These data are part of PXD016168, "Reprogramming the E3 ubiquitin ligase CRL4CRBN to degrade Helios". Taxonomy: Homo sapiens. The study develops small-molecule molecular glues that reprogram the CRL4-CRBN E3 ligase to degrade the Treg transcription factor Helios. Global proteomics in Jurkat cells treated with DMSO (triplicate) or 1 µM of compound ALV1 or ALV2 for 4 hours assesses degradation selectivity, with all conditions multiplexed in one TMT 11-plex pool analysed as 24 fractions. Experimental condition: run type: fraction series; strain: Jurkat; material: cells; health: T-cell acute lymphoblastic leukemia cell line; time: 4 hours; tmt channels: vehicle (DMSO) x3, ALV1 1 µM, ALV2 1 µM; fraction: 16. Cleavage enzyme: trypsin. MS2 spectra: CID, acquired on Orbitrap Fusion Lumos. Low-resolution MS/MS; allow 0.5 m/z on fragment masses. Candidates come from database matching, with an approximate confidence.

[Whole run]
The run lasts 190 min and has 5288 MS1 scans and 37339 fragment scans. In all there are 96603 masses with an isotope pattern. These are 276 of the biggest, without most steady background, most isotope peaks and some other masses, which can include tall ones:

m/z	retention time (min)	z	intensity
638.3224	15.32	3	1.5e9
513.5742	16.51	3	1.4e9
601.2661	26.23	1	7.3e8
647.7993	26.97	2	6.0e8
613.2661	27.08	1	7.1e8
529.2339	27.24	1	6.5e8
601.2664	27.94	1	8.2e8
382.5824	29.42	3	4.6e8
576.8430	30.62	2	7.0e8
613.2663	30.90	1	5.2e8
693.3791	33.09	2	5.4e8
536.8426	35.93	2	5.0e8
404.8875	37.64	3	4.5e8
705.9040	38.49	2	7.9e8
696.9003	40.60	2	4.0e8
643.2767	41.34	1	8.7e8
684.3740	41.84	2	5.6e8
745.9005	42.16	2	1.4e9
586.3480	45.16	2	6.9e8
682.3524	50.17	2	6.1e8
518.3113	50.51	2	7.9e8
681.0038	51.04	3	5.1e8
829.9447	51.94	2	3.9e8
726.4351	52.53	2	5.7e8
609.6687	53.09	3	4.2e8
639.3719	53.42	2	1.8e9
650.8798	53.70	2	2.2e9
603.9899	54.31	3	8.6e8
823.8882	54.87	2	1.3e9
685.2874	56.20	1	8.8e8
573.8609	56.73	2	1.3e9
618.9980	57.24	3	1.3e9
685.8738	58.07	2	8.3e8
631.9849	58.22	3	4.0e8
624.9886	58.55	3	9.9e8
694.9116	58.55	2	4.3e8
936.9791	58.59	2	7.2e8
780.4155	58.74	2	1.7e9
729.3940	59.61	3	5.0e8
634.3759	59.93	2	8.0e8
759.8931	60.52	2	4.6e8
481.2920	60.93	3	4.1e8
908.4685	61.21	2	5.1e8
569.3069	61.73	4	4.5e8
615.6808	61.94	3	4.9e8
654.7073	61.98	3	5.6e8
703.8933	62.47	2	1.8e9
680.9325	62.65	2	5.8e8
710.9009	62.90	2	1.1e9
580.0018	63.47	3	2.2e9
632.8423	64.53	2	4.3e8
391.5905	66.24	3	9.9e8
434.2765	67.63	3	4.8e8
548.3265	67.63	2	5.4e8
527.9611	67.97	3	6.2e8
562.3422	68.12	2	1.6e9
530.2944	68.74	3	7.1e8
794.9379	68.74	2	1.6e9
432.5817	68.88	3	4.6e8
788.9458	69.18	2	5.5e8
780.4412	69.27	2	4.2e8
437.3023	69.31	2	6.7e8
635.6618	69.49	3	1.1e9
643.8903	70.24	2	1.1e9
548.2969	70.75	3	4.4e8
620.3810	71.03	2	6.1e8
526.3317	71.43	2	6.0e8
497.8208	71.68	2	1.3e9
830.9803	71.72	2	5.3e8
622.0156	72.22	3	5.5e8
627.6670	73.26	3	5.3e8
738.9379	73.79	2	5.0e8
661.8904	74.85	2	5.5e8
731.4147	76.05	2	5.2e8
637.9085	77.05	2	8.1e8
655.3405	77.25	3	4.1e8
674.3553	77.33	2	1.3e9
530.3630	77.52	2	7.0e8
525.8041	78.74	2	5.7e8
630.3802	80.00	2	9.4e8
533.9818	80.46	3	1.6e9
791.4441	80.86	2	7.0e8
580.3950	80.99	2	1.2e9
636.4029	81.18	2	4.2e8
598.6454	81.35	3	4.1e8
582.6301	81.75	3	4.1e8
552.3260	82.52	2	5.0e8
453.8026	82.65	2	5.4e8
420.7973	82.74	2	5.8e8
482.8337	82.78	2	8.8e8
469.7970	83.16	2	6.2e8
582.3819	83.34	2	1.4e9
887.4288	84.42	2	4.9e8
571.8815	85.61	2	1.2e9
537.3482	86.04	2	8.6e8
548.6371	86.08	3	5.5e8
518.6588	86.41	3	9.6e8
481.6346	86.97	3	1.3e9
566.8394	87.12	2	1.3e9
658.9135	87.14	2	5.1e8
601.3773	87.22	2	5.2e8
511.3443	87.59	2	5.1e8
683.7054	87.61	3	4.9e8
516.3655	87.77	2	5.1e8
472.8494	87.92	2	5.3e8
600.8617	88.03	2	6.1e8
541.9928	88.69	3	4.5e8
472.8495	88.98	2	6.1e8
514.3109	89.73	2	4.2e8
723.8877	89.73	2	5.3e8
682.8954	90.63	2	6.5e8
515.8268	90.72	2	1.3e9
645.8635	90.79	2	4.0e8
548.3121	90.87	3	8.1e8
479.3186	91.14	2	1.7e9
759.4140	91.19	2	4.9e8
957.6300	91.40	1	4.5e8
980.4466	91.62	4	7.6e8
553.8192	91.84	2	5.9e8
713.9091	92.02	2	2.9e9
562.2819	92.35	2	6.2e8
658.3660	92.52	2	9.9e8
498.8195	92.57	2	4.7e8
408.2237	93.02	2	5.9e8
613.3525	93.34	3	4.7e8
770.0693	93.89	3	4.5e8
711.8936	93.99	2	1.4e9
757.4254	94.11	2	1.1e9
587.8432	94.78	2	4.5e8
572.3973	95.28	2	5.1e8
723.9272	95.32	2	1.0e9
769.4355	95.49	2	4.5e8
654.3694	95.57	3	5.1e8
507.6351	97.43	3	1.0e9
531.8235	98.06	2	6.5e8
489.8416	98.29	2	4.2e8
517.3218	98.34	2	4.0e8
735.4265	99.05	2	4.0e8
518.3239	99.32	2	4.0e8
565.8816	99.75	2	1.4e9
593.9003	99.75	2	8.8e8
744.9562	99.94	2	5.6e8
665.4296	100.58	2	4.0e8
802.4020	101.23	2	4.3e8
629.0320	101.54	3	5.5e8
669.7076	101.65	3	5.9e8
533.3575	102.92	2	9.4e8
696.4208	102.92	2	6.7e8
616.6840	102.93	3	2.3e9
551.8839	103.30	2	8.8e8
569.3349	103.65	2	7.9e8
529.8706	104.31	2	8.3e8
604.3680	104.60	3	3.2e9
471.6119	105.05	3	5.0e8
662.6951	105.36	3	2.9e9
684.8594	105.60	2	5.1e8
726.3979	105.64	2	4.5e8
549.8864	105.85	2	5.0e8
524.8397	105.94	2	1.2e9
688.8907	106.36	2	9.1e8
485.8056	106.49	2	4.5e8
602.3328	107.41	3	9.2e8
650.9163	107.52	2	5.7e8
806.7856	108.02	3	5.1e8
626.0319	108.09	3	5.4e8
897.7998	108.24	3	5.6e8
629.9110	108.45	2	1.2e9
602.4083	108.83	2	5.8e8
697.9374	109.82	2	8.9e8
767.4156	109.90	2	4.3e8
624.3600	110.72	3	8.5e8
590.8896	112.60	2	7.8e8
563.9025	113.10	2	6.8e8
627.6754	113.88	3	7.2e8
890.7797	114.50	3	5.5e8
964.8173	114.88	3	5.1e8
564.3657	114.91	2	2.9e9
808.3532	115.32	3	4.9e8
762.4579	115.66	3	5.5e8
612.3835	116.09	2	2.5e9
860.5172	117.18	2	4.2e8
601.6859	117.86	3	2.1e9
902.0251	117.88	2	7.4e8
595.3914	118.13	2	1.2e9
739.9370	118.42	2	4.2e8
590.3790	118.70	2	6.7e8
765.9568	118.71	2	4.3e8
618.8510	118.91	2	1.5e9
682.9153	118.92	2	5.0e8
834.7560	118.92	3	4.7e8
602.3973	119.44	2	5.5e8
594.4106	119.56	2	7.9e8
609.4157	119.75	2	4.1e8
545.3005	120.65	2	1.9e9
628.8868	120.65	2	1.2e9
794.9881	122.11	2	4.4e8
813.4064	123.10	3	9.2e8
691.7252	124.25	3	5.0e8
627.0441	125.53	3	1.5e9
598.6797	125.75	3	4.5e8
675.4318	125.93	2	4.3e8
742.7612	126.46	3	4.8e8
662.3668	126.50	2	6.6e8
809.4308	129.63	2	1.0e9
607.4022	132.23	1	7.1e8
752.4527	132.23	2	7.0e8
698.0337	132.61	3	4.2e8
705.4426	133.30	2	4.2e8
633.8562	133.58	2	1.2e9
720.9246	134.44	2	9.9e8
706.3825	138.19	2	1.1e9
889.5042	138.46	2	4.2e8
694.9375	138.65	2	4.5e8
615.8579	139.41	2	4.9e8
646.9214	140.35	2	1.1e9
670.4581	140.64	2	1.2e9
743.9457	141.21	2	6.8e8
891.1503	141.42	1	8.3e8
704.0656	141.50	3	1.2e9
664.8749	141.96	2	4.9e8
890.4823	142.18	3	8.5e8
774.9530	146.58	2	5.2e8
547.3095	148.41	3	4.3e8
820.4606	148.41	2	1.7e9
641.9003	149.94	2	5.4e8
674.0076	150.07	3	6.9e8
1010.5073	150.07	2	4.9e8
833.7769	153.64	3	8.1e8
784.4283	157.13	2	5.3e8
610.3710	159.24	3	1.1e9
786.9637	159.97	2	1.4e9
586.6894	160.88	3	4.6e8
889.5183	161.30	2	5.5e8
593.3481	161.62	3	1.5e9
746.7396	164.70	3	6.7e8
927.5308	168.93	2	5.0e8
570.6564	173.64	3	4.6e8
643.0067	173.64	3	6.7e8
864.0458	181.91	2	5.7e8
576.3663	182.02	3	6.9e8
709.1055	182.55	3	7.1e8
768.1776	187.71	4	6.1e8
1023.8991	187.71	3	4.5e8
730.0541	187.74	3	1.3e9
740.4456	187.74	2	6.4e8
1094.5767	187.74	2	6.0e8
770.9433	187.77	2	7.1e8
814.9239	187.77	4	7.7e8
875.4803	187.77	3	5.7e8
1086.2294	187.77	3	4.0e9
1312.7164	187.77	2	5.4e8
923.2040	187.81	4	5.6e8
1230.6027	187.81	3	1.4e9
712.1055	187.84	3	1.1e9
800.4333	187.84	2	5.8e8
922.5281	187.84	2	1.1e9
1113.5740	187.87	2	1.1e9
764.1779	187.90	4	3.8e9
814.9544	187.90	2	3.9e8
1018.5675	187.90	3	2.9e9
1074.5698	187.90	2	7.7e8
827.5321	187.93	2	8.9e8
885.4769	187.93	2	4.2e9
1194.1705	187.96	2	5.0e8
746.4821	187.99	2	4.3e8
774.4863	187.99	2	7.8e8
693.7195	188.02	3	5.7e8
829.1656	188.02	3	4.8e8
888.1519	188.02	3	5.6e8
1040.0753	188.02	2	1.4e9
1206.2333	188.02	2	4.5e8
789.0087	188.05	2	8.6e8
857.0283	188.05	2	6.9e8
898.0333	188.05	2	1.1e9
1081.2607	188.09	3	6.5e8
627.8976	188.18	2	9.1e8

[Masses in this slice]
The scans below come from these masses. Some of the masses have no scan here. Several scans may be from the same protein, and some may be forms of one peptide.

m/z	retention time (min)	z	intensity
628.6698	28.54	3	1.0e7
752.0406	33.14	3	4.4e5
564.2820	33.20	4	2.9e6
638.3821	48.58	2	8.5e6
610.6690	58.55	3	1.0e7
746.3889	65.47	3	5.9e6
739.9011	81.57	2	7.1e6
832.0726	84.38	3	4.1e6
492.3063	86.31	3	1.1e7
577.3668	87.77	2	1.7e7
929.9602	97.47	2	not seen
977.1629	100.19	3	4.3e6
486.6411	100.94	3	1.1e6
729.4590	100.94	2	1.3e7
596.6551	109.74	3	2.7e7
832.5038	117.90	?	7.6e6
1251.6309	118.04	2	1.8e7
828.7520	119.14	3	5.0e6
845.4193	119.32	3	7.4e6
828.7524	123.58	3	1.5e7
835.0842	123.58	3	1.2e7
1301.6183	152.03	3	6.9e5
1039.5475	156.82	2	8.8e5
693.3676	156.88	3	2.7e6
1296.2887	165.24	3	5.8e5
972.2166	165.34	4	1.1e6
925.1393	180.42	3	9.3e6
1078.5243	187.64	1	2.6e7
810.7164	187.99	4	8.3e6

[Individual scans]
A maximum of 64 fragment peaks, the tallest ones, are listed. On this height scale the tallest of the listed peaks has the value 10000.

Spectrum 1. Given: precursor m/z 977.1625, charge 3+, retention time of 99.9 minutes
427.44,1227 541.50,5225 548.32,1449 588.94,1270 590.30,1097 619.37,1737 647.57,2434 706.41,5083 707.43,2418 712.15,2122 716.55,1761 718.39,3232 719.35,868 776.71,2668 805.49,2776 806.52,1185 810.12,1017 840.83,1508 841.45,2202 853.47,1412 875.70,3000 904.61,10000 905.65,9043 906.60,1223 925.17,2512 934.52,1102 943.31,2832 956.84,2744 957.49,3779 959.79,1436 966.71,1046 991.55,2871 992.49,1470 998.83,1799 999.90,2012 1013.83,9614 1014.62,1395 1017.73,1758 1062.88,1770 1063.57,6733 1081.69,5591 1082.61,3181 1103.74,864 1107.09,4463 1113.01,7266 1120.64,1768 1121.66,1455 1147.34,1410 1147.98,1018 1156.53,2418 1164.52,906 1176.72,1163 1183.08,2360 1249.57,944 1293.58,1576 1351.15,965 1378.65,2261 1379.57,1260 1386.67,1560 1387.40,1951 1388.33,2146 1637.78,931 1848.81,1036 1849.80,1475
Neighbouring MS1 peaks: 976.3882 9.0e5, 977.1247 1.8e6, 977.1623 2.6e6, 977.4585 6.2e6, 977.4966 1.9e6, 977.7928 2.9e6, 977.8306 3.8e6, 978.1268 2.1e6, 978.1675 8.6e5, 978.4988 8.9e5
Plausible peptides:
* (tmt)-DEEDTK(tmt)PQGC(cam)MYLPGC(cam)TIK(tmt) 99%
Ions assigned:
904.61 y6
1013.83 b13^2
1081.69 b15-H2O^2
1107.09 y15^2
718.39 b4
875.70 b11^2
956.84 b12^2
776.71 y16^3
647.57 y9-H2O^2
1017.73 y7
588.94 b6^2
1176.72 b6
590.30 y3
810.12 b10^2
1164.52 y16^2
719.35 b4 isotope

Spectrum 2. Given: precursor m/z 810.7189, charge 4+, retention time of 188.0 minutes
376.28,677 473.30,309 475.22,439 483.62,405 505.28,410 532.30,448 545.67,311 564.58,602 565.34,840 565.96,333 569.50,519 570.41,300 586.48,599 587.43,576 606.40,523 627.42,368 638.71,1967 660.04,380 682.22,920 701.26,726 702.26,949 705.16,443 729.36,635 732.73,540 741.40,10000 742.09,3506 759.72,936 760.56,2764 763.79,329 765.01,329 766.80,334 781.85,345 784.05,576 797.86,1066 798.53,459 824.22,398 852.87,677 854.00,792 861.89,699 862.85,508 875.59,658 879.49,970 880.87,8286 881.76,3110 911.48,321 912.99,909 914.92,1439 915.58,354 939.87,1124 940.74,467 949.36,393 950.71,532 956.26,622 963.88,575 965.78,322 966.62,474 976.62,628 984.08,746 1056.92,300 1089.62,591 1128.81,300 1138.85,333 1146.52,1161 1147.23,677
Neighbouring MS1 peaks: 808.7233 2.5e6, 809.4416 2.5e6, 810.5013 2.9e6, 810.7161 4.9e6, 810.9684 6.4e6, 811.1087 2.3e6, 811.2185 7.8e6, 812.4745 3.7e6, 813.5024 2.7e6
Plausible peptides:
* (tmt)-LLLPVAEYFSGVQLPPHLSPFVTEK(tmt) 99%
Ions assigned:
741.40 y11^2
880.87 b14^2
1146.52 b19^2
939.87 y15^2
797.86 y12^2
682.22 b10^2
376.28 y1
606.40 y3
569.50 b3
505.28 y2
1128.81 b8

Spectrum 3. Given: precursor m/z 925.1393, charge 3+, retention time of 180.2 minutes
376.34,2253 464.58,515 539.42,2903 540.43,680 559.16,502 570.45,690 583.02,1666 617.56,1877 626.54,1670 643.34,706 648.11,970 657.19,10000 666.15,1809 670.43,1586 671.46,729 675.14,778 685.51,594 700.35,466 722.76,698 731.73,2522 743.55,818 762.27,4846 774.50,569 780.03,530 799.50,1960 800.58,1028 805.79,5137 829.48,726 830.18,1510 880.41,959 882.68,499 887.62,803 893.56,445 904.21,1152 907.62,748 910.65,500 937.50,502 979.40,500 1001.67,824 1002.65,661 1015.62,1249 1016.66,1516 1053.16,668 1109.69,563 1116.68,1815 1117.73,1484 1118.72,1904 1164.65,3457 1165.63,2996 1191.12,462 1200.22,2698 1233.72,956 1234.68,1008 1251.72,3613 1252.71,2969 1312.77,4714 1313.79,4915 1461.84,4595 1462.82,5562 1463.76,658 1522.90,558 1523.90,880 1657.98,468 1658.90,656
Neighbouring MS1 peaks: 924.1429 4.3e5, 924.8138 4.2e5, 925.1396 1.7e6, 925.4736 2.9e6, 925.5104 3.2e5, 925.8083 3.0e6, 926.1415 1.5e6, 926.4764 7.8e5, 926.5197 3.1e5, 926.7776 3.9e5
Plausible peptides:
* (tmt)-NILDSDNYSPIPVTSEEMYK(tmt) 99%
Ions assigned:
657.19 y9^2
805.79 y12^2
762.27 y11^2
1312.77 y9
1461.84 b11
1251.72 b9
1164.65 b8
1165.63 b8 isotope
1252.71 b9 isotope
539.42 y2
731.73 b11^2
376.34 y1
799.50 y4
1116.68 y7
666.15 b10-H2O^2
626.54 b9^2
583.02 b8^2
670.43 y3
1117.73 y7 isotope
1015.62 y6
800.58 y4 isotope
1234.68 b9-NH3
880.41 b14^2
1233.72 b9-H2O
1001.67 y15^2 or b7
887.62 b6
675.14 b10^2
671.46 y3 isotope
829.48 b13^2
570.45 b3
540.43 y2 isotope
685.51 b4
1522.90 y11
780.03 b12^2
910.65 y5-H2O
1657.98 b13

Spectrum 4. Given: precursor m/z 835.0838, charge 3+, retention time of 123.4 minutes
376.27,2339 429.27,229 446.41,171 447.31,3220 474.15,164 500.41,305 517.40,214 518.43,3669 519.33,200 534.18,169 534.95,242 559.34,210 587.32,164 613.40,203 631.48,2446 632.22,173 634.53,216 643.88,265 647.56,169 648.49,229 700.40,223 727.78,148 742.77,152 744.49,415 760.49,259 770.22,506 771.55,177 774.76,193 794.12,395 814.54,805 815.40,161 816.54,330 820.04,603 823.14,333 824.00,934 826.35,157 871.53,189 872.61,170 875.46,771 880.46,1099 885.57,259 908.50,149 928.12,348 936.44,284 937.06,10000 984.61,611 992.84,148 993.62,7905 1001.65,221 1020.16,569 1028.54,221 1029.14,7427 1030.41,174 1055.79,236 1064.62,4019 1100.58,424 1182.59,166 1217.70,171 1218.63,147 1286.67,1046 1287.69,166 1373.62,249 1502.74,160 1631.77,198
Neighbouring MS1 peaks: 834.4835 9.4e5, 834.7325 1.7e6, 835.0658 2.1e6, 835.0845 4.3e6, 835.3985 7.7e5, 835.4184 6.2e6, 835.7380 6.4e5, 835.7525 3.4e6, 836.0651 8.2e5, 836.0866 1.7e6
Plausible peptides:
* (tmt)-DDANN(deam)DPQWSEEQLIAAK(tmt) 50%
* (tmt)-DDAN(deam)NDPQWSEEQLIAAK(tmt) 45%
The doubt is over which residue is modified.
Ions assigned for the leading candidate:
937.06 b14^2
993.62 b15^2
1029.14 b16^2
1064.62 b17^2
518.43 y3
447.31 y2
631.48 y4
376.27 y1
880.46 b13^2
1286.67 b9
814.54 y12^2
875.46 b6
1020.16 b16-H2O^2
1100.58 b8
744.49 y5
928.12 b14-H2O^2
816.54 b12^2
500.41 y3-H2O
643.88 b9^2
760.49 b5
1373.62 b10
429.27 y2-H2O
1001.65 y7
613.40 y4-H2O
519.33 y3 isotope
1631.77 b12
1287.69 b9 isotope
1502.74 b11

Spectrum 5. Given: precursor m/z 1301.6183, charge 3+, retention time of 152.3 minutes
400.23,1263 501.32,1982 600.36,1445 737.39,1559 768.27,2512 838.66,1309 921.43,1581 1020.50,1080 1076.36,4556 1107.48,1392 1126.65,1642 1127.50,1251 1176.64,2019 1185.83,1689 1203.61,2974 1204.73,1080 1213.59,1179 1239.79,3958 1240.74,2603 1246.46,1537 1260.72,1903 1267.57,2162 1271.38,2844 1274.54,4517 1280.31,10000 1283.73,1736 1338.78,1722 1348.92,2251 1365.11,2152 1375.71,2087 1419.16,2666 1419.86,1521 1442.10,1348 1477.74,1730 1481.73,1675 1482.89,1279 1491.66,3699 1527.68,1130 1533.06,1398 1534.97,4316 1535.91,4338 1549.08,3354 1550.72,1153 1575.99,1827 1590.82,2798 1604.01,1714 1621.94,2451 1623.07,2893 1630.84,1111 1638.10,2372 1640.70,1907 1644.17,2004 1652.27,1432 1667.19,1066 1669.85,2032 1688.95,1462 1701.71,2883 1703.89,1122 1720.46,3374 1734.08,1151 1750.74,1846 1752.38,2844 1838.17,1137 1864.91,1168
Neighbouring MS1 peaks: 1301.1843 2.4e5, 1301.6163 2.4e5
Plausible peptides:
* (tmt)-M(ox)DQADDVSC(cam)PLLN(deam)SC(cam)LSESPVVLQC(cam)THVTPQR 75%
* (tmt)-M(ox)DQADDVSC(cam)PLLNSC(cam)LSESPVVLQ(deam)C(cam)THVTPQR 10%
Ions assigned for the leading candidate:
1535.91 y13 isotope
1534.97 y13
1239.79 y10
1491.66 y26^2
1549.08 y27^2
1623.07 y14 isotope
1701.71 b28^2
1752.38 b29^2
1590.82 b12
1240.74 y10 isotope
768.27 y13^2
1621.94 y14
1267.57 b9
501.32 y4
1477.74 b11
1338.78 y11
1604.01 y14-H2O
1126.65 y9
921.43 b6
737.39 y6
1419.86 y12-H2O
600.36 y5
1652.27 b27^2
1107.48 b8
838.66 y7
400.23 y3
1127.50 y9 isotope
1213.59 y21^2
1864.91 b31^2
1020.50 b7

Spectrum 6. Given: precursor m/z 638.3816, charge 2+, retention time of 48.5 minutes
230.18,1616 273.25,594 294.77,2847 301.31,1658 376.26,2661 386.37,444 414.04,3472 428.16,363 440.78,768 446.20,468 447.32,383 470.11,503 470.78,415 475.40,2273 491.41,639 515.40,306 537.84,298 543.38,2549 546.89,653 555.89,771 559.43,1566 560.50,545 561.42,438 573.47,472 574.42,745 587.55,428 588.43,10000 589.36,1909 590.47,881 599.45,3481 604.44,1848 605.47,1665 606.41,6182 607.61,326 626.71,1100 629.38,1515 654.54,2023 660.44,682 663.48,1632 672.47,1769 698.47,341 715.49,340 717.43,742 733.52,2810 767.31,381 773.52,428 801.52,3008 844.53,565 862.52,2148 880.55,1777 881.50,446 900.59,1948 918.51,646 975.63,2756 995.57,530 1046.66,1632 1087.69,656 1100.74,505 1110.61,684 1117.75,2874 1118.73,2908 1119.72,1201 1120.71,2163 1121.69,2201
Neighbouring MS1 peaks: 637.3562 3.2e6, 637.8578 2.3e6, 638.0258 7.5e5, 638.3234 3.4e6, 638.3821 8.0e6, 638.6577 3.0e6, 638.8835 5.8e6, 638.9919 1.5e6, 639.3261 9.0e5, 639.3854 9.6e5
Plausible peptides:
* (tmt)-ALEEEVK(tmt) 99%
Ions assigned:
801.52 b5
733.52 y4
975.63 y6
376.26 y1
543.38 b3
475.40 y2
862.52 y5
900.59 b6
604.44 y3
672.47 b4
301.31 b1
629.38 precursor-H2O^2
273.25 a1
844.53 y5-H2O
386.37 a2
773.52 a5
715.49 y4-H2O
515.40 a3

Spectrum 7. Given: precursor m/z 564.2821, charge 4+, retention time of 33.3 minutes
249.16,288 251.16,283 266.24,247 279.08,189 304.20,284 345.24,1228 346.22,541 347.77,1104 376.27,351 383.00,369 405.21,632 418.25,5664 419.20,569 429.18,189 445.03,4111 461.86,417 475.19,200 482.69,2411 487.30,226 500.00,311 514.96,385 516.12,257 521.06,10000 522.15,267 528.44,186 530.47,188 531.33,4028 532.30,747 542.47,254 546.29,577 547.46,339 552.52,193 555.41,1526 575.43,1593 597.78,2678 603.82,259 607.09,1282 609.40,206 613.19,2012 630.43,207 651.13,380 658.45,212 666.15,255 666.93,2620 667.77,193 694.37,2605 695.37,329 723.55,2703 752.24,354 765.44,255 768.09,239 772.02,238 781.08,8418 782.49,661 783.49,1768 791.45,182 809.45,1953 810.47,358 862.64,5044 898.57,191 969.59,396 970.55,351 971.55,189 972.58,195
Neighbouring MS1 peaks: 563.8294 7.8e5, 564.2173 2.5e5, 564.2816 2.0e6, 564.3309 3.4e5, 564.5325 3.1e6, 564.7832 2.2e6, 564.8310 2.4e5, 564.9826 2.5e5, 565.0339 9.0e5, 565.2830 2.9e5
Plausible peptides:
* (tmt)-RRPYNDDADIDYINER 99%
Ions assigned:
521.06 b11^3
781.08 b11^2
418.25 y3
862.64 b12^2
445.03 b9^3
531.33 y4
723.55 b10^2
666.93 b9^2
694.37 y5
482.69 b10^3
613.19 b13^3
809.45 y6
575.43 b12^3
347.77 y5^2
532.30 y4 isotope
419.20 y3 isotope
810.47 y6 isotope
695.37 y5 isotope
304.20 y2
542.47 b2
609.40 b8^2

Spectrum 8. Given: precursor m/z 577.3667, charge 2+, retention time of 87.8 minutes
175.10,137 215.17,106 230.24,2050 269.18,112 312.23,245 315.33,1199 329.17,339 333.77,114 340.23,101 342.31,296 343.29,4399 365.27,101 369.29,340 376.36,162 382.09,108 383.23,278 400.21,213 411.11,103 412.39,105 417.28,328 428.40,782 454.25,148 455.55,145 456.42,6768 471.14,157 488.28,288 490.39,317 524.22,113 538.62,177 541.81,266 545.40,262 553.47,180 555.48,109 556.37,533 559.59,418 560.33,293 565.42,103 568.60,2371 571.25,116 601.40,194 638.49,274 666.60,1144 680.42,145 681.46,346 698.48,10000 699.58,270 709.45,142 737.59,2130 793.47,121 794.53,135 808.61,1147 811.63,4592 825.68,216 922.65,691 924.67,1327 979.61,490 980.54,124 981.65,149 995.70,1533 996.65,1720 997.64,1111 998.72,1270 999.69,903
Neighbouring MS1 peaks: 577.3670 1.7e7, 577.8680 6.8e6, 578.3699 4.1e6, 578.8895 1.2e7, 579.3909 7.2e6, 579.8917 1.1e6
Plausible peptides:
* (tmt)-LLPLAANGR 99%
Ions assigned:
698.48 y7
456.42 b2
811.63 y8
343.29 b1
568.60 precursor-H2O^2
737.59 b5
315.33 a1
808.61 b6
666.60 b4
428.40 a2
922.65 b7
979.61 b8
681.46 y7-NH3
329.17 y3-NH3
417.28 y4
488.28 y5
638.49 a4
699.58 y7 isotope
400.21 y4-NH3
980.54 b8 isotope

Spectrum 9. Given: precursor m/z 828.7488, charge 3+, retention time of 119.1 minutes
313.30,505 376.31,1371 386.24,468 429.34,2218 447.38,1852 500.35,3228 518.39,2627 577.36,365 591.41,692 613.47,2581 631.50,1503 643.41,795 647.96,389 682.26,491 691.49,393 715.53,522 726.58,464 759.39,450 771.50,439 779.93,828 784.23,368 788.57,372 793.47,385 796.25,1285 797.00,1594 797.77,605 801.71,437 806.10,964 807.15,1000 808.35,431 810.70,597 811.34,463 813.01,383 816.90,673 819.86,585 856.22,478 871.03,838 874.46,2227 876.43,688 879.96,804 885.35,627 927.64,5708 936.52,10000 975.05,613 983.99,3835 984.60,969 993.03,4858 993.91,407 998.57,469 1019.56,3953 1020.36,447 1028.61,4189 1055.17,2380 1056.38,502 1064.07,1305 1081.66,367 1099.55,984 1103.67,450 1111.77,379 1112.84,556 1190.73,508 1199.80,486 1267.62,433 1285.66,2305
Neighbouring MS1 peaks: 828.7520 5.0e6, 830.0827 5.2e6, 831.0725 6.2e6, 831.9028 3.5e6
Plausible peptides:
* (tmt)-DDANNDPQWS(-h2o)EEQLIAAK(tmt) 50%
* (tmt)-DDANNDPQWSE(-h2o)EQLIAAK(tmt) 35%
The doubt is over which residue is modified.
Ions assigned for the leading candidate:
927.64 b14^2
1019.56 b16^2
983.99 b15^2
500.35 y3-H2O
518.39 y3
613.47 y4-H2O
1055.17 b17^2
1285.66 b9
874.46 b6
429.34 y2-H2O
447.38 y2
797.00 y12-H2O^2
631.50 y4
376.31 y1
807.15 b12^2
1099.55 b8
806.10 y12^2
871.03 b13^2
643.41 b9^2
591.41 y9-H2O^2
975.05 b15-H2O^2
1199.80 y9
726.58 y5-H2O
759.39 b5
1267.62 b9-H2O

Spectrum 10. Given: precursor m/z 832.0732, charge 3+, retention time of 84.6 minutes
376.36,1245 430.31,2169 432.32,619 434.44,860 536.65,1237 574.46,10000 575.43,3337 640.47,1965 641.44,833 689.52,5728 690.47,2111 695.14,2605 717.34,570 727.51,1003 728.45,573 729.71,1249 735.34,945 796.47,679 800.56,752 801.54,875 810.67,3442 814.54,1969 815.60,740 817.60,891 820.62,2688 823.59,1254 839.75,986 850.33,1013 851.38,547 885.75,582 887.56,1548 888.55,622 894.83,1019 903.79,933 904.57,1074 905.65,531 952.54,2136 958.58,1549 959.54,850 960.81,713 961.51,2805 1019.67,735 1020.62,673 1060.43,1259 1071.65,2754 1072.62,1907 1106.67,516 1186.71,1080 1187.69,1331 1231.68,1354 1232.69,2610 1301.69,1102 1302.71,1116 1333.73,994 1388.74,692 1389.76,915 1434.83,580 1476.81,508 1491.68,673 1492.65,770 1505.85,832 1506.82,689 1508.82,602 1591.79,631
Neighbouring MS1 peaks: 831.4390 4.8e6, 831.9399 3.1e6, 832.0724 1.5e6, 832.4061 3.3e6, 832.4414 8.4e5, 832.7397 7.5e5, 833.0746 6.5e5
Plausible peptides:
* (tmt)-AEPLSC(cam)ALDDSSDSQDPTK(tmt) 99%
Ions assigned:
574.46 y3
689.52 y4
575.43 y3 isotope
1071.65 b8
695.14 b11^2
430.31 b2
690.47 y4 isotope
640.47 b4
1072.62 b8 isotope
958.58 b7
887.56 b6
1060.43 b18^2
729.71 b12-H2O^2
376.36 y1
1302.71 b10 isotope
1301.69 b10
1186.71 b9
904.57 y6
727.51 b5
839.75 b14^2
903.79 b15^2
817.60 y5
959.54 b7 isotope
641.44 b4 isotope
800.56 y5-NH3
1019.67 y7
1388.74 b11
888.55 b6 isotope
728.45 b5 isotope
905.65 y6 isotope
1106.67 y8

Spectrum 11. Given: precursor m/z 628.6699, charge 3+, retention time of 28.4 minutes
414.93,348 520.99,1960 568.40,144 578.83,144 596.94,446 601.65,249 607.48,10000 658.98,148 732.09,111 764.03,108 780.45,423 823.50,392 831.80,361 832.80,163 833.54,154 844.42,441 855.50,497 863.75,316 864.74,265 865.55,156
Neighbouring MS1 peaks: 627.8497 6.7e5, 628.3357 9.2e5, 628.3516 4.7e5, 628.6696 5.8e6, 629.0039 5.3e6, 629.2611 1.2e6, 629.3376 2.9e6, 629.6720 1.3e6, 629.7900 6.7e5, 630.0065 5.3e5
Plausible peptides:
* (tmt)-QIK(tmt)PDM(ox)ETYER 99%
Ions assigned:
520.99 b5^2
855.50 b10^2
844.42 y6
414.93 b3^2

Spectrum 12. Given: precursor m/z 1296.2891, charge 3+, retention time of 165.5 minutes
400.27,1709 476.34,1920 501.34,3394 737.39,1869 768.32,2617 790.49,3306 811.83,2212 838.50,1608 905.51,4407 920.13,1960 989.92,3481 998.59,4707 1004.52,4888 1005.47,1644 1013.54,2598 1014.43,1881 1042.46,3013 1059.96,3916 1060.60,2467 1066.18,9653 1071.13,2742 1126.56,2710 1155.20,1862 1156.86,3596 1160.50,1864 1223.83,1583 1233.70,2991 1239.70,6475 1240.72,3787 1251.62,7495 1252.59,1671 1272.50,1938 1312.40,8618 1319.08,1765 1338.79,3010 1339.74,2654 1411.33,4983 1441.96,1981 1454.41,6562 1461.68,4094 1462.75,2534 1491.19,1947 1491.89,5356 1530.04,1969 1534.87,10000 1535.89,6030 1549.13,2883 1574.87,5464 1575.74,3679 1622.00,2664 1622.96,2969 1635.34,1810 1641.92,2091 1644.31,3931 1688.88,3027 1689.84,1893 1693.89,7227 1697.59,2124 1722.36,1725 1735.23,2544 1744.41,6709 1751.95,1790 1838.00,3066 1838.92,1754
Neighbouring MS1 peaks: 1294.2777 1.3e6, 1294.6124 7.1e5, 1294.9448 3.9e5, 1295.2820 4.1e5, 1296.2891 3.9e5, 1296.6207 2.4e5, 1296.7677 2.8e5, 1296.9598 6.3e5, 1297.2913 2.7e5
Plausible peptides:
* (tmt)-MDQADDVSC(cam)PLLNSC(cam)LSESPVVLQ(deam)C(cam)THVTPQR 55%
* (tmt)-MDQADDVSC(cam)PLLN(deam)SC(cam)LSESPVVLQC(cam)THVTPQR 20%
* (tmt)-MDQADDVSC(cam)PLLNSC(cam)LSESPVVLQC(cam)THVTPQR via the M+1 peak 15%
The 1 Da shift has two readings: isotope or deamidation.
Ions assigned for the leading candidate:
1251.62 b9
1693.89 b28^2
1744.41 b29^2
1535.89 y13
1574.87 b12
1491.89 y26^2
1004.52 b7
998.59 y8
905.51 b6
1461.68 b11
1644.31 b27^2
1240.72 y10
1575.74 b12 isotope
501.34 y4
790.49 b5
1688.88 b13
1233.70 b9-H2O
1622.96 y14
1339.74 y11
1462.75 b11 isotope
1697.59 y30-H2O^2
920.13 y16^2
476.34 b2
1689.84 b13 isotope
737.39 y6
1635.34 b27-H2O^2
1751.95 y15
1319.08 y23^2
400.27 y3
1252.59 b9 isotope
1005.47 b7 isotope
838.50 y7

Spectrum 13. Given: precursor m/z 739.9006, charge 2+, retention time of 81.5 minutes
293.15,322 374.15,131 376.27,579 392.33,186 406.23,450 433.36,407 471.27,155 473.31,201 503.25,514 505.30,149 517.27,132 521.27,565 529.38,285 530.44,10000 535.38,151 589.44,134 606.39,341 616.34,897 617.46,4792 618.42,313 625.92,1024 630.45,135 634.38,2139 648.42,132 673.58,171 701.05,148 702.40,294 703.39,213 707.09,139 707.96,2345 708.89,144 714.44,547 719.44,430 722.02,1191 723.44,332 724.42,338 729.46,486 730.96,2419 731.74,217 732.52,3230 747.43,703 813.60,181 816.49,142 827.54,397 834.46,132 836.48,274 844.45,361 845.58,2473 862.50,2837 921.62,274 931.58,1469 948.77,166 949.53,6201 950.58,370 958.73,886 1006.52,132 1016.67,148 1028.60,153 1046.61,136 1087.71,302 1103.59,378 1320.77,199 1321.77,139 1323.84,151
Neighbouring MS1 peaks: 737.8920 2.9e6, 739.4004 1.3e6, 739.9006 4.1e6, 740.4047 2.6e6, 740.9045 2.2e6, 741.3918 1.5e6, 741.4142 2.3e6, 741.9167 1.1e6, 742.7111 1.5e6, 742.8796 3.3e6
Plausible peptides:
* EVYELLDSPGK(tmt) 99%
Ions assigned:
530.44 y3
949.53 b8
617.46 y4
732.52 y5
862.50 b7
845.58 y6
730.96 precursor-H2O^2
634.38 b5
931.58 b8-H2O
625.92 y9^2
616.34 b5-H2O
958.73 y7
747.43 b6
376.27 y1
521.27 b4
714.44 y5-H2O
503.25 b4-H2O
729.46 b6-H2O
719.44 a6
433.36 y2
827.54 y6-H2O
1103.59 b10
950.58 b8 isotope
844.45 b7-H2O
606.39 a5
618.42 y4 isotope
1087.71 y8
921.62 a8
1028.60 b9-H2O
1046.61 b9

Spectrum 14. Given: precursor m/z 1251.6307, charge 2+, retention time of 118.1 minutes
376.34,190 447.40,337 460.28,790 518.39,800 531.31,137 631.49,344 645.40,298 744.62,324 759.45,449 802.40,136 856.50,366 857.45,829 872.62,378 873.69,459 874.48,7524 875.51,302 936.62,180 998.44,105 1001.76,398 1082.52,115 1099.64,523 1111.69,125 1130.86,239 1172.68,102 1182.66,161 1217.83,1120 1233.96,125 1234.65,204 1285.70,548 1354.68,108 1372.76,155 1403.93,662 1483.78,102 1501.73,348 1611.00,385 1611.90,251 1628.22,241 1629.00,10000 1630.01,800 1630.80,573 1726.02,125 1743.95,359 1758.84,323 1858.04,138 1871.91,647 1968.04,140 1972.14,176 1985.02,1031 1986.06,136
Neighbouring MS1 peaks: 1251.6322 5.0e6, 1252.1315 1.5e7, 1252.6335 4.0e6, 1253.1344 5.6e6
Plausible peptides:
* (tmt)-DDANNDPQWSEEQLIAAK(tmt) 99%
Ions assigned:
1629.00 y12
874.48 b6
1217.83 y9
1985.02 b15
857.45 b6-NH3
518.39 y3
1630.01 y12 isotope
460.28 b2
1403.93 y10
1871.91 b14
1630.80 b12
1285.70 b9
1099.64 b8
759.45 b5
1001.76 y7
1611.00 y12-H2O
856.50 b6-H2O
1743.95 y13
1501.73 b11
631.49 y4
447.40 y2
744.62 y5
1758.84 b13
875.51 b6 isotope
645.40 b4
1130.86 y8
376.34 y1
1372.76 b10
531.31 b3
1986.06 b15 isotope
1726.02 y13-H2O
1082.52 b8-NH3
1354.68 b10-H2O
1483.78 b11-H2O

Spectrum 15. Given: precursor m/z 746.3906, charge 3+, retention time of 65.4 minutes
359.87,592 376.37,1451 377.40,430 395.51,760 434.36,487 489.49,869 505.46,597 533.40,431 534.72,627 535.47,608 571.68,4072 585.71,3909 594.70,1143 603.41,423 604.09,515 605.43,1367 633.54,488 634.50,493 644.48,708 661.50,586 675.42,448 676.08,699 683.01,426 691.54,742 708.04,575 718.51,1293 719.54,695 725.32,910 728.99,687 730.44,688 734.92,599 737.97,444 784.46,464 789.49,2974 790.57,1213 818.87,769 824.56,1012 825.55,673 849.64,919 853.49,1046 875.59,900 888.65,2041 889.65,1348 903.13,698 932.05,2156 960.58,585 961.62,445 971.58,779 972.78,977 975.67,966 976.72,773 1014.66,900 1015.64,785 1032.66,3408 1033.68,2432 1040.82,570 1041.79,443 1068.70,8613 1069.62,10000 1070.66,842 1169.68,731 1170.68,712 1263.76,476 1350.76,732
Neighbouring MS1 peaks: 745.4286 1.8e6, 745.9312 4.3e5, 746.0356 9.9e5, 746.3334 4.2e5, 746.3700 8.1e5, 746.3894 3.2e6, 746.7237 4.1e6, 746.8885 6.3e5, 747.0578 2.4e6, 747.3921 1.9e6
Plausible peptides:
* (tmt)-SSSNLAVSGHPFYQVSATR 99%
Ions assigned:
1068.70 y9
585.71 b10^2
1032.66 b9
1033.68 b9 isotope
888.65 b7
376.37 a2
605.43 b4
889.65 b7 isotope
718.51 b5
824.56 y7
972.78 b17-H2O^2
975.67 b8
725.32 y13^2
1014.66 b9-H2O
971.58 y8
1169.68 b10
644.48 y6-NH3
719.54 b5 isotope
825.55 y7 isotope
661.50 y6
434.36 y4
675.42 y12^2
533.40 y5
603.41 y10^2

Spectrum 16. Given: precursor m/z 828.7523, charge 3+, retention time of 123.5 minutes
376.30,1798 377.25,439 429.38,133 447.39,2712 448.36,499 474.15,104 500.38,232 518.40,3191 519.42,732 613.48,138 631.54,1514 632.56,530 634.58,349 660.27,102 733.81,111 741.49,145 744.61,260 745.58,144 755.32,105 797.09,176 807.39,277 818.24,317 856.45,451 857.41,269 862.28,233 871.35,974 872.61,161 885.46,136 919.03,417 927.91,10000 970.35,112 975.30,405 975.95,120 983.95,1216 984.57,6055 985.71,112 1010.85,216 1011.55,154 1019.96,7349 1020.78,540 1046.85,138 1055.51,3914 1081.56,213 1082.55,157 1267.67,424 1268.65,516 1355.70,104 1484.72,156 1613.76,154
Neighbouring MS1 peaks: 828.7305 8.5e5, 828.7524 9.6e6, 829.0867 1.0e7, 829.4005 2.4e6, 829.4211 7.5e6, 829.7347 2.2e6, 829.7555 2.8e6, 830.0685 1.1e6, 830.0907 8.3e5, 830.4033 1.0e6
Plausible peptides:
* (tmt)-D(-h2o)DANNDPQWSEEQLIAAK(tmt) 35%
* (tmt)-DD(-h2o)ANNDPQWSEEQLIAAK(tmt) 35%
* (tmt)-DDANND(-h2o)PQWSEEQLIAAK(tmt) 10%
The doubt is over which residue is modified.
Ions assigned for the leading candidate:
927.91 b14^2
1019.96 b16^2
518.40 y3
447.39 y2
376.30 y1
631.54 y4
983.95 b15^2
871.35 b13^2
519.42 y3 isotope
632.56 y4 isotope
448.36 y2 isotope
856.45 b6
377.25 y1 isotope
1267.67 b9
634.58 b9^2
857.41 b6 isotope
744.61 y5
500.38 y3-H2O
1081.56 b8
872.61 y6
1082.55 b8 isotope
745.58 y5 isotope

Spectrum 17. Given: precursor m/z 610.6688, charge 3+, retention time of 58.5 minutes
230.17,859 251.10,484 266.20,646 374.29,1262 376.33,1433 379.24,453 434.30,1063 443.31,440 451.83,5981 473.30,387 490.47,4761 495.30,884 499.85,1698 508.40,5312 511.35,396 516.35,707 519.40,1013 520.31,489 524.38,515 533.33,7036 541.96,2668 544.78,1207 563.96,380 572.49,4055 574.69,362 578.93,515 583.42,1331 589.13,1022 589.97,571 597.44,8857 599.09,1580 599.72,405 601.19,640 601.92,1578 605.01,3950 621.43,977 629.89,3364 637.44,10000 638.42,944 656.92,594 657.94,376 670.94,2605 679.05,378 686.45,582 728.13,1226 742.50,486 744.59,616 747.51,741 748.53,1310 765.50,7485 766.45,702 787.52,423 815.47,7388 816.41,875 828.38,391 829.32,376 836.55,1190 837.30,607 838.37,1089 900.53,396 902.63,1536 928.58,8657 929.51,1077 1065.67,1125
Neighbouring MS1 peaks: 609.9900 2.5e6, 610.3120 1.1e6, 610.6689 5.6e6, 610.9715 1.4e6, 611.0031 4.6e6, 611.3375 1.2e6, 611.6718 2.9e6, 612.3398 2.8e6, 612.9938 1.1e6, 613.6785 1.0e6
Plausible peptides:
* (tmt)-INDNEIHQFNK(tmt) 99%
Ions assigned:
637.44 y3
597.44 b8^2
928.58 b6
765.50 y4
815.47 b5
533.33 b7^2
451.83 y5^2
508.40 y6^2
490.47 y2
572.49 b3
605.01 precursor-H2O^3
629.89 y8^2
670.94 b9^2
902.63 y5
376.33 y1
748.53 y4-NH3
728.13 b10^2
1065.67 b7
929.51 b6 isotope
638.42 y3 isotope
816.41 b5 isotope
747.51 y4-H2O
766.45 y4 isotope
744.59 y10^2
686.45 b4
524.38 b7-H2O^2
563.96 y7-H2O^2

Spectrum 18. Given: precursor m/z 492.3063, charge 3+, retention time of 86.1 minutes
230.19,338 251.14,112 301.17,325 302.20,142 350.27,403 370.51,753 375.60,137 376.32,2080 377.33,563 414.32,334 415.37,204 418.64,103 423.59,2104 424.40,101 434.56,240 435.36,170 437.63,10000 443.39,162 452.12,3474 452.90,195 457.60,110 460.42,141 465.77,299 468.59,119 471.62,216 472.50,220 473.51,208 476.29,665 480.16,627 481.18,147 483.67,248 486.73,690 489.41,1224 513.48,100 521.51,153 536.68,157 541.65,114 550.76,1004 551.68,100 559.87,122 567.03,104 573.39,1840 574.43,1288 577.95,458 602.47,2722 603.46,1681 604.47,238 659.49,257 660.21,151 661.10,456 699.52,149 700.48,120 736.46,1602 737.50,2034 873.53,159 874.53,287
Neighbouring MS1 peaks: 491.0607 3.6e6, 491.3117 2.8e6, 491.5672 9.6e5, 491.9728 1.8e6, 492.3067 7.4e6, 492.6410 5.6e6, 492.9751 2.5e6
Plausible peptides:
* (tmt)-ITEYHLLK(tmt) 99%
Ions assigned:
437.63 b5^2
452.12 y5^2
602.47 y3
376.32 y1
573.39 b3
736.46 b4
489.41 y2
550.76 b7^2
370.51 y4^2
377.33 y1 isotope
873.53 b5

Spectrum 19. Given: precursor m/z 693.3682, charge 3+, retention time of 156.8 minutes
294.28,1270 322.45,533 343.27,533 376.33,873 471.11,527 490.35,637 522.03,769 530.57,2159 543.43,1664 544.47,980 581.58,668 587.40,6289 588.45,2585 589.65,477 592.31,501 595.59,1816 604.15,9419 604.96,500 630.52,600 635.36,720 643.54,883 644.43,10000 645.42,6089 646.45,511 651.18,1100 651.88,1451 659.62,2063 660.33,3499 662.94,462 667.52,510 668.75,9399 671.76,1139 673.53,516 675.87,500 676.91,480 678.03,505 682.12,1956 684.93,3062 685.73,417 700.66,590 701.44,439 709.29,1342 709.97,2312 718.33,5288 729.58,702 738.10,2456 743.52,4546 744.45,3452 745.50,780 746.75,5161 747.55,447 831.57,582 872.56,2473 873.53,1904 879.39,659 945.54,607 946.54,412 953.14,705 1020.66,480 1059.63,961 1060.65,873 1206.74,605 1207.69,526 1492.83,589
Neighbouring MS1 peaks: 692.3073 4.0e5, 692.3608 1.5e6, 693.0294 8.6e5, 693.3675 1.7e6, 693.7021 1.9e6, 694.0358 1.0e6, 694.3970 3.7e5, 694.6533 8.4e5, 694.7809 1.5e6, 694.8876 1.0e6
Plausible peptides:
* (tmt)-LSISNSNNFEVGPPAFR 99%
Ions assigned:
644.43 y6
604.15 b9^2
668.75 b10^2
587.40 y5
718.33 b11^2
746.75 b12^2
743.52 y7
588.45 y5 isotope
872.56 y8
530.57 b8^2
659.62 b10-H2O^2 or y12-NH3^2
543.43 b3
294.28 y5^2
1059.63 b8
376.33 y3-NH3
490.35 y4
945.54 b7
1206.74 b9
630.52 b4
831.57 b6
343.27 b1
1207.69 b9 isotope
946.54 b7 isotope

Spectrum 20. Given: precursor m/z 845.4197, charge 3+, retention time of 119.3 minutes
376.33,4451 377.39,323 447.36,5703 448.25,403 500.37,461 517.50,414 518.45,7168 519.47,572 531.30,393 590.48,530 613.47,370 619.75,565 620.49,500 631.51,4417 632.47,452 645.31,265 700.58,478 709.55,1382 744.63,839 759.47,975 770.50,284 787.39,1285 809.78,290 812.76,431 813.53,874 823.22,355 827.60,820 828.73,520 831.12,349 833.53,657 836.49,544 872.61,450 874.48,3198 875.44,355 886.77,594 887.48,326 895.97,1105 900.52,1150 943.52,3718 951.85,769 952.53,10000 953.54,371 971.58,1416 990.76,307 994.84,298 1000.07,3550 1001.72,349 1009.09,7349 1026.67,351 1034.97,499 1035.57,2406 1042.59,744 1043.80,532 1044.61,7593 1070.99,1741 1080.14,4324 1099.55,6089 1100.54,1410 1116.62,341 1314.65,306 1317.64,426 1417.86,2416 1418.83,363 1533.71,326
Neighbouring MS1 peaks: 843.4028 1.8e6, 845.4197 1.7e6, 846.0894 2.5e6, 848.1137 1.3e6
Relative to scan 14, this peptide measures about 31.99 Da heavier. Recurring here: scan 14's b6, b8, y1, y2, y3, y4, y5 and y7. Shifted by that mass: scan 14's b9 to 1317.64, b11 to 1533.71.
Plausible peptides:
* (tmt)-DDANNDPQW(diox)SEEQLIAAK(tmt) 90%
Ions assigned:
952.53 b14^2
1044.61 b16^2
1009.09 b15^2
518.45 y3
1099.55 b8
447.36 y2
376.33 y1
631.51 y4
1080.14 b17^2
943.52 b14-H2O^2 or a7
1000.07 b15-H2O^2
874.48 b6
1417.86 y10-H2O
1035.57 b16-H2O^2
1070.99 b17-H2O^2
971.58 b7
1100.54 b8 isotope
709.55 y10-H2O^2
895.97 b13^2
759.47 b5
744.63 y5
519.47 y3 isotope
500.37 y3-H2O
632.47 y4 isotope
872.61 y6
1317.64 b9
448.25 y2 isotope
531.30 b3
613.47 y4-H2O
875.44 b6 isotope
1001.72 y7
831.12 y12^2
1533.71 b11
377.39 y1 isotope
645.31 b4

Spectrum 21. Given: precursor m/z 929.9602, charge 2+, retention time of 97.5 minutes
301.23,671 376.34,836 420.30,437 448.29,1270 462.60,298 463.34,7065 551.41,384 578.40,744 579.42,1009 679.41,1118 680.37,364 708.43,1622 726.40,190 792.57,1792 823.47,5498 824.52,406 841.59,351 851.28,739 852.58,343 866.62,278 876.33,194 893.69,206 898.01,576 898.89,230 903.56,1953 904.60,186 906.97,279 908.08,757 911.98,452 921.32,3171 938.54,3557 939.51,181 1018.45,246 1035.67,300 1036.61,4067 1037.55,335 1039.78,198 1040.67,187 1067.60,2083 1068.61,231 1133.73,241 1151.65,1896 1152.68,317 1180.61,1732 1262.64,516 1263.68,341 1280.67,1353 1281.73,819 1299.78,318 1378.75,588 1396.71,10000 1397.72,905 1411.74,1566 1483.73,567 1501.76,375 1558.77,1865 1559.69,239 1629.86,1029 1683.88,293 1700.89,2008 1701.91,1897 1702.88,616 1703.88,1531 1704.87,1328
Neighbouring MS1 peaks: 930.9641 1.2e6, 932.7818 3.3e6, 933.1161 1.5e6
Plausible peptides:
* (tmt)-AFMEDDELTDSK(tmt) 99%
Ions assigned:
1396.71 b10
463.34 y2
823.47 b5
1036.61 y7
938.54 b6
921.32 precursor-H2O^2
1067.60 b7
903.56 y6-H2O
1151.65 y8
1558.77 y11
792.57 y5
1180.61 b8
708.43 b4
1411.74 y10
1280.67 y9
448.29 b2
679.41 y4
579.42 b3
1397.72 b10 isotope
376.34 y1
578.40 y3
301.23 b1
1378.75 b10-H2O
1483.73 b11
1262.64 y9-H2O
420.30 a2
824.52 b5 isotope
551.41 a3
1037.55 y7 isotope
1133.73 y8-H2O
1559.69 y11 isotope
1068.61 b7 isotope
939.51 b6 isotope

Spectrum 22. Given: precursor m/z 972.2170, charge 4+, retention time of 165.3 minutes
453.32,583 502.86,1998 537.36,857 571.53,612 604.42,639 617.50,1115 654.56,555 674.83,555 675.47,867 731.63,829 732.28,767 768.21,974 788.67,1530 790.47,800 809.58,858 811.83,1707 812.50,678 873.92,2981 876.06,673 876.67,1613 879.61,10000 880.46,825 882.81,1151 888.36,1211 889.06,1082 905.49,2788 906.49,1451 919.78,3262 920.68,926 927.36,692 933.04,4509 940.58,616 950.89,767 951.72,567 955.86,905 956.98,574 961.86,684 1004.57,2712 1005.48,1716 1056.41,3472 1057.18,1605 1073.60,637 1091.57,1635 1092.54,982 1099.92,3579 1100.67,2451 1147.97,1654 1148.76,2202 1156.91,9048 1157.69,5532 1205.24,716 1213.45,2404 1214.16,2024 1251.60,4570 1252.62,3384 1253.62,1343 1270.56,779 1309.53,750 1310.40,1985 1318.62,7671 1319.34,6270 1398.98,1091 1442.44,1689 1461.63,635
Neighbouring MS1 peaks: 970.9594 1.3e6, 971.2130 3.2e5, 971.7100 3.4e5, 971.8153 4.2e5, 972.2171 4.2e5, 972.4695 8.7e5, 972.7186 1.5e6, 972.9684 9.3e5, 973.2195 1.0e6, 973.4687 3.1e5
Plausible peptides:
* (tmt)-MDQADDVSC(cam)PLLNSC(cam)LSESPVVLQC(cam)THVTPQR 90%
Ions assigned:
879.61 y23^3
1156.91 y20^2
1318.62 y23^2
1251.60 b9
1099.92 y19^2
1056.41 y18^2
1252.62 b9 isotope
919.78 y16^2
905.49 b6
1004.57 b7
1213.45 y21^2
1005.48 b7 isotope
811.83 y14^2
1091.57 b8
906.49 b6 isotope
1092.54 b8 isotope
768.21 y13^2
675.47 b4
731.63 b11^2
790.47 b5
961.86 y25^3
876.06 y15^2
604.42 b3
1073.60 b8-H2O
1461.63 b11
453.32 b6^2

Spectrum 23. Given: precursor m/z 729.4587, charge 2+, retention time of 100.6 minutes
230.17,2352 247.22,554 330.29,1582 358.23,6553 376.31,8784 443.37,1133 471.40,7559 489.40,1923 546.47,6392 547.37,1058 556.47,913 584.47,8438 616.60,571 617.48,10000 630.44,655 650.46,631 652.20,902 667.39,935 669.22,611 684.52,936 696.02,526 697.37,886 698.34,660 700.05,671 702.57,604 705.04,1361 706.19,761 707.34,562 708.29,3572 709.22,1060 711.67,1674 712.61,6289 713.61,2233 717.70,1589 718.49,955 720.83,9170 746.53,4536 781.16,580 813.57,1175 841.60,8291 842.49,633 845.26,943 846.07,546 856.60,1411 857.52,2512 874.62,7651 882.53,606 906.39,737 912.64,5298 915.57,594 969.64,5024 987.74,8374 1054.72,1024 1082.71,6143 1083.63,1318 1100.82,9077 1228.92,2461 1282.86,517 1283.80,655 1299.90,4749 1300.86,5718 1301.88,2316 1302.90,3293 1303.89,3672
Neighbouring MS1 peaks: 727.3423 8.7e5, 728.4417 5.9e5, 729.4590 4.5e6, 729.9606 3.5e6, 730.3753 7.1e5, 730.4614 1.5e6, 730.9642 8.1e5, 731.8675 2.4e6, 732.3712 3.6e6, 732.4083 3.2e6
Plausible peptides:
* (tmt)-QLLQEAGIK(tmt) 99%
Ions assigned:
617.48 y4
720.83 precursor-H2O^2
1100.82 y8
376.31 y1
584.47 b3
987.74 y7
841.60 b5
874.62 y6
471.40 b2
358.23 b1
546.47 y3
712.61 b4
1082.71 b8
912.64 b6
969.64 b7
746.53 y5
857.52 y6-NH3
713.61 b4 isotope
489.40 y2
330.29 a1
856.60 y6-H2O
1083.63 b8 isotope
813.57 a5
443.37 a2
547.37 y3 isotope
1054.72 a8
684.52 a4
556.47 a3
842.49 b5 isotope

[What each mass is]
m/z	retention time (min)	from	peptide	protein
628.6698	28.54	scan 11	(tmt)-QIK(tmt)PDM(ox)ETYER	SYF2
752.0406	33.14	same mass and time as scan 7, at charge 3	(tmt)-RRPYNDDADIDYINER	SYF2
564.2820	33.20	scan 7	(tmt)-RRPYNDDADIDYINER	SYF2
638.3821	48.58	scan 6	(tmt)-ALEEEVK(tmt)	ARHGAP25
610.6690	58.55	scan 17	(tmt)-INDNEIHQFNK(tmt)	BRCA2
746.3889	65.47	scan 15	(tmt)-SSSNLAVSGHPFYQVSATR	BRCA2
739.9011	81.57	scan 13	EVYELLDSPGK(tmt)	PAICS
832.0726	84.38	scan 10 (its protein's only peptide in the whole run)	(tmt)-AEPLSC(cam)ALDDSSDSQDPTK(tmt)	TTLL4 (rests on one peptide)
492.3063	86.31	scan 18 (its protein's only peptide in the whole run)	(tmt)-ITEYHLLK(tmt)	RBM18 (rests on one peptide)
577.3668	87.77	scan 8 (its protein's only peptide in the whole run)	(tmt)-LLPLAANGR	C8orf82 (rests on one peptide)
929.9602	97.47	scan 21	(tmt)-AFMEDDELTDSK(tmt)	BRCA2
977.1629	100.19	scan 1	(tmt)-DEEDTK(tmt)PQGC(cam)MYLPGC(cam)TIK(tmt)	ARHGAP25
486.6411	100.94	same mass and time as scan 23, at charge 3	(tmt)-QLLQEAGIK(tmt)	PAICS
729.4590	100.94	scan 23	(tmt)-QLLQEAGIK(tmt)	PAICS
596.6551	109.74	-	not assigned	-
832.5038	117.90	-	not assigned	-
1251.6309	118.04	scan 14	(tmt)-DDANNDPQWSEEQLIAAK(tmt)	PAICS
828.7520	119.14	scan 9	(tmt)-DDANNDPQWS(-h2o)EEQLIAAK(tmt) (site uncertain)	PAICS
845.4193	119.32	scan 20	(tmt)-DDANNDPQW(diox)SEEQLIAAK(tmt)	PAICS
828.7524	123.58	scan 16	(tmt)-D(-h2o)DANNDPQWSEEQLIAAK(tmt) (site uncertain)	PAICS
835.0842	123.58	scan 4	(tmt)-DDANN(deam)DPQWSEEQLIAAK(tmt) (site uncertain)	PAICS
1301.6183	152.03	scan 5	(tmt)-M(ox)DQADDVSC(cam)PLLN(deam)SC(cam)LSESPVVLQC(cam)THVTPQR (uncertain)	BRCA2
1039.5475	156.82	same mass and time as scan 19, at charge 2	(tmt)-LSISNSNNFEVGPPAFR	BRCA2
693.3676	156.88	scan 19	(tmt)-LSISNSNNFEVGPPAFR	BRCA2
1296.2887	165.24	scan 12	(tmt)-MDQADDVSC(cam)PLLNSC(cam)LSESPVVLQ(deam)C(cam)THVTPQR (uncertain)	BRCA2
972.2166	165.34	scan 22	(tmt)-MDQADDVSC(cam)PLLNSC(cam)LSESPVVLQC(cam)THVTPQR	BRCA2
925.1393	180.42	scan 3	(tmt)-NILDSDNYSPIPVTSEEMYK(tmt)	EXOC6B
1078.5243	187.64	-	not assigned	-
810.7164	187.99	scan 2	(tmt)-LLLPVAEYFSGVQLPPHLSPFVTEK(tmt)	PES1

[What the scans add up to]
- Scans 1 and 6: 2 peptides of Rho GTPase-activating protein 25 (ARHGAP25, P42331). These scans cover residues 80-98 and 626-632 of its 645 residues.
- Scans 4, 9, 13, 14, 16, 20 and 23: 3 peptides of Bifunctional phosphoribosylaminoimidazole carboxylase/phosphoribosylaminoimidazole succinocarboxamide synthetase (PAICS, P22234). These scans cover residues 20-30, 66-74 and 132-149 of its 425 residues.
- Scans 5, 12, 15, 17, 19, 21 and 22: 5 peptides of Breast cancer type 2 susceptibility protein (BRCA2, P51587). These scans cover residues 124-155, 1829-1845, 2233-2244, 2371-2389 and 2449-2459 of its 3418 residues.
- Scans 7 and 11: 2 peptides of Pre-mRNA-splicing factor SYF2 (SYF2, O95926). These scans cover residues 141-151 and 199-214 of its 243 residues.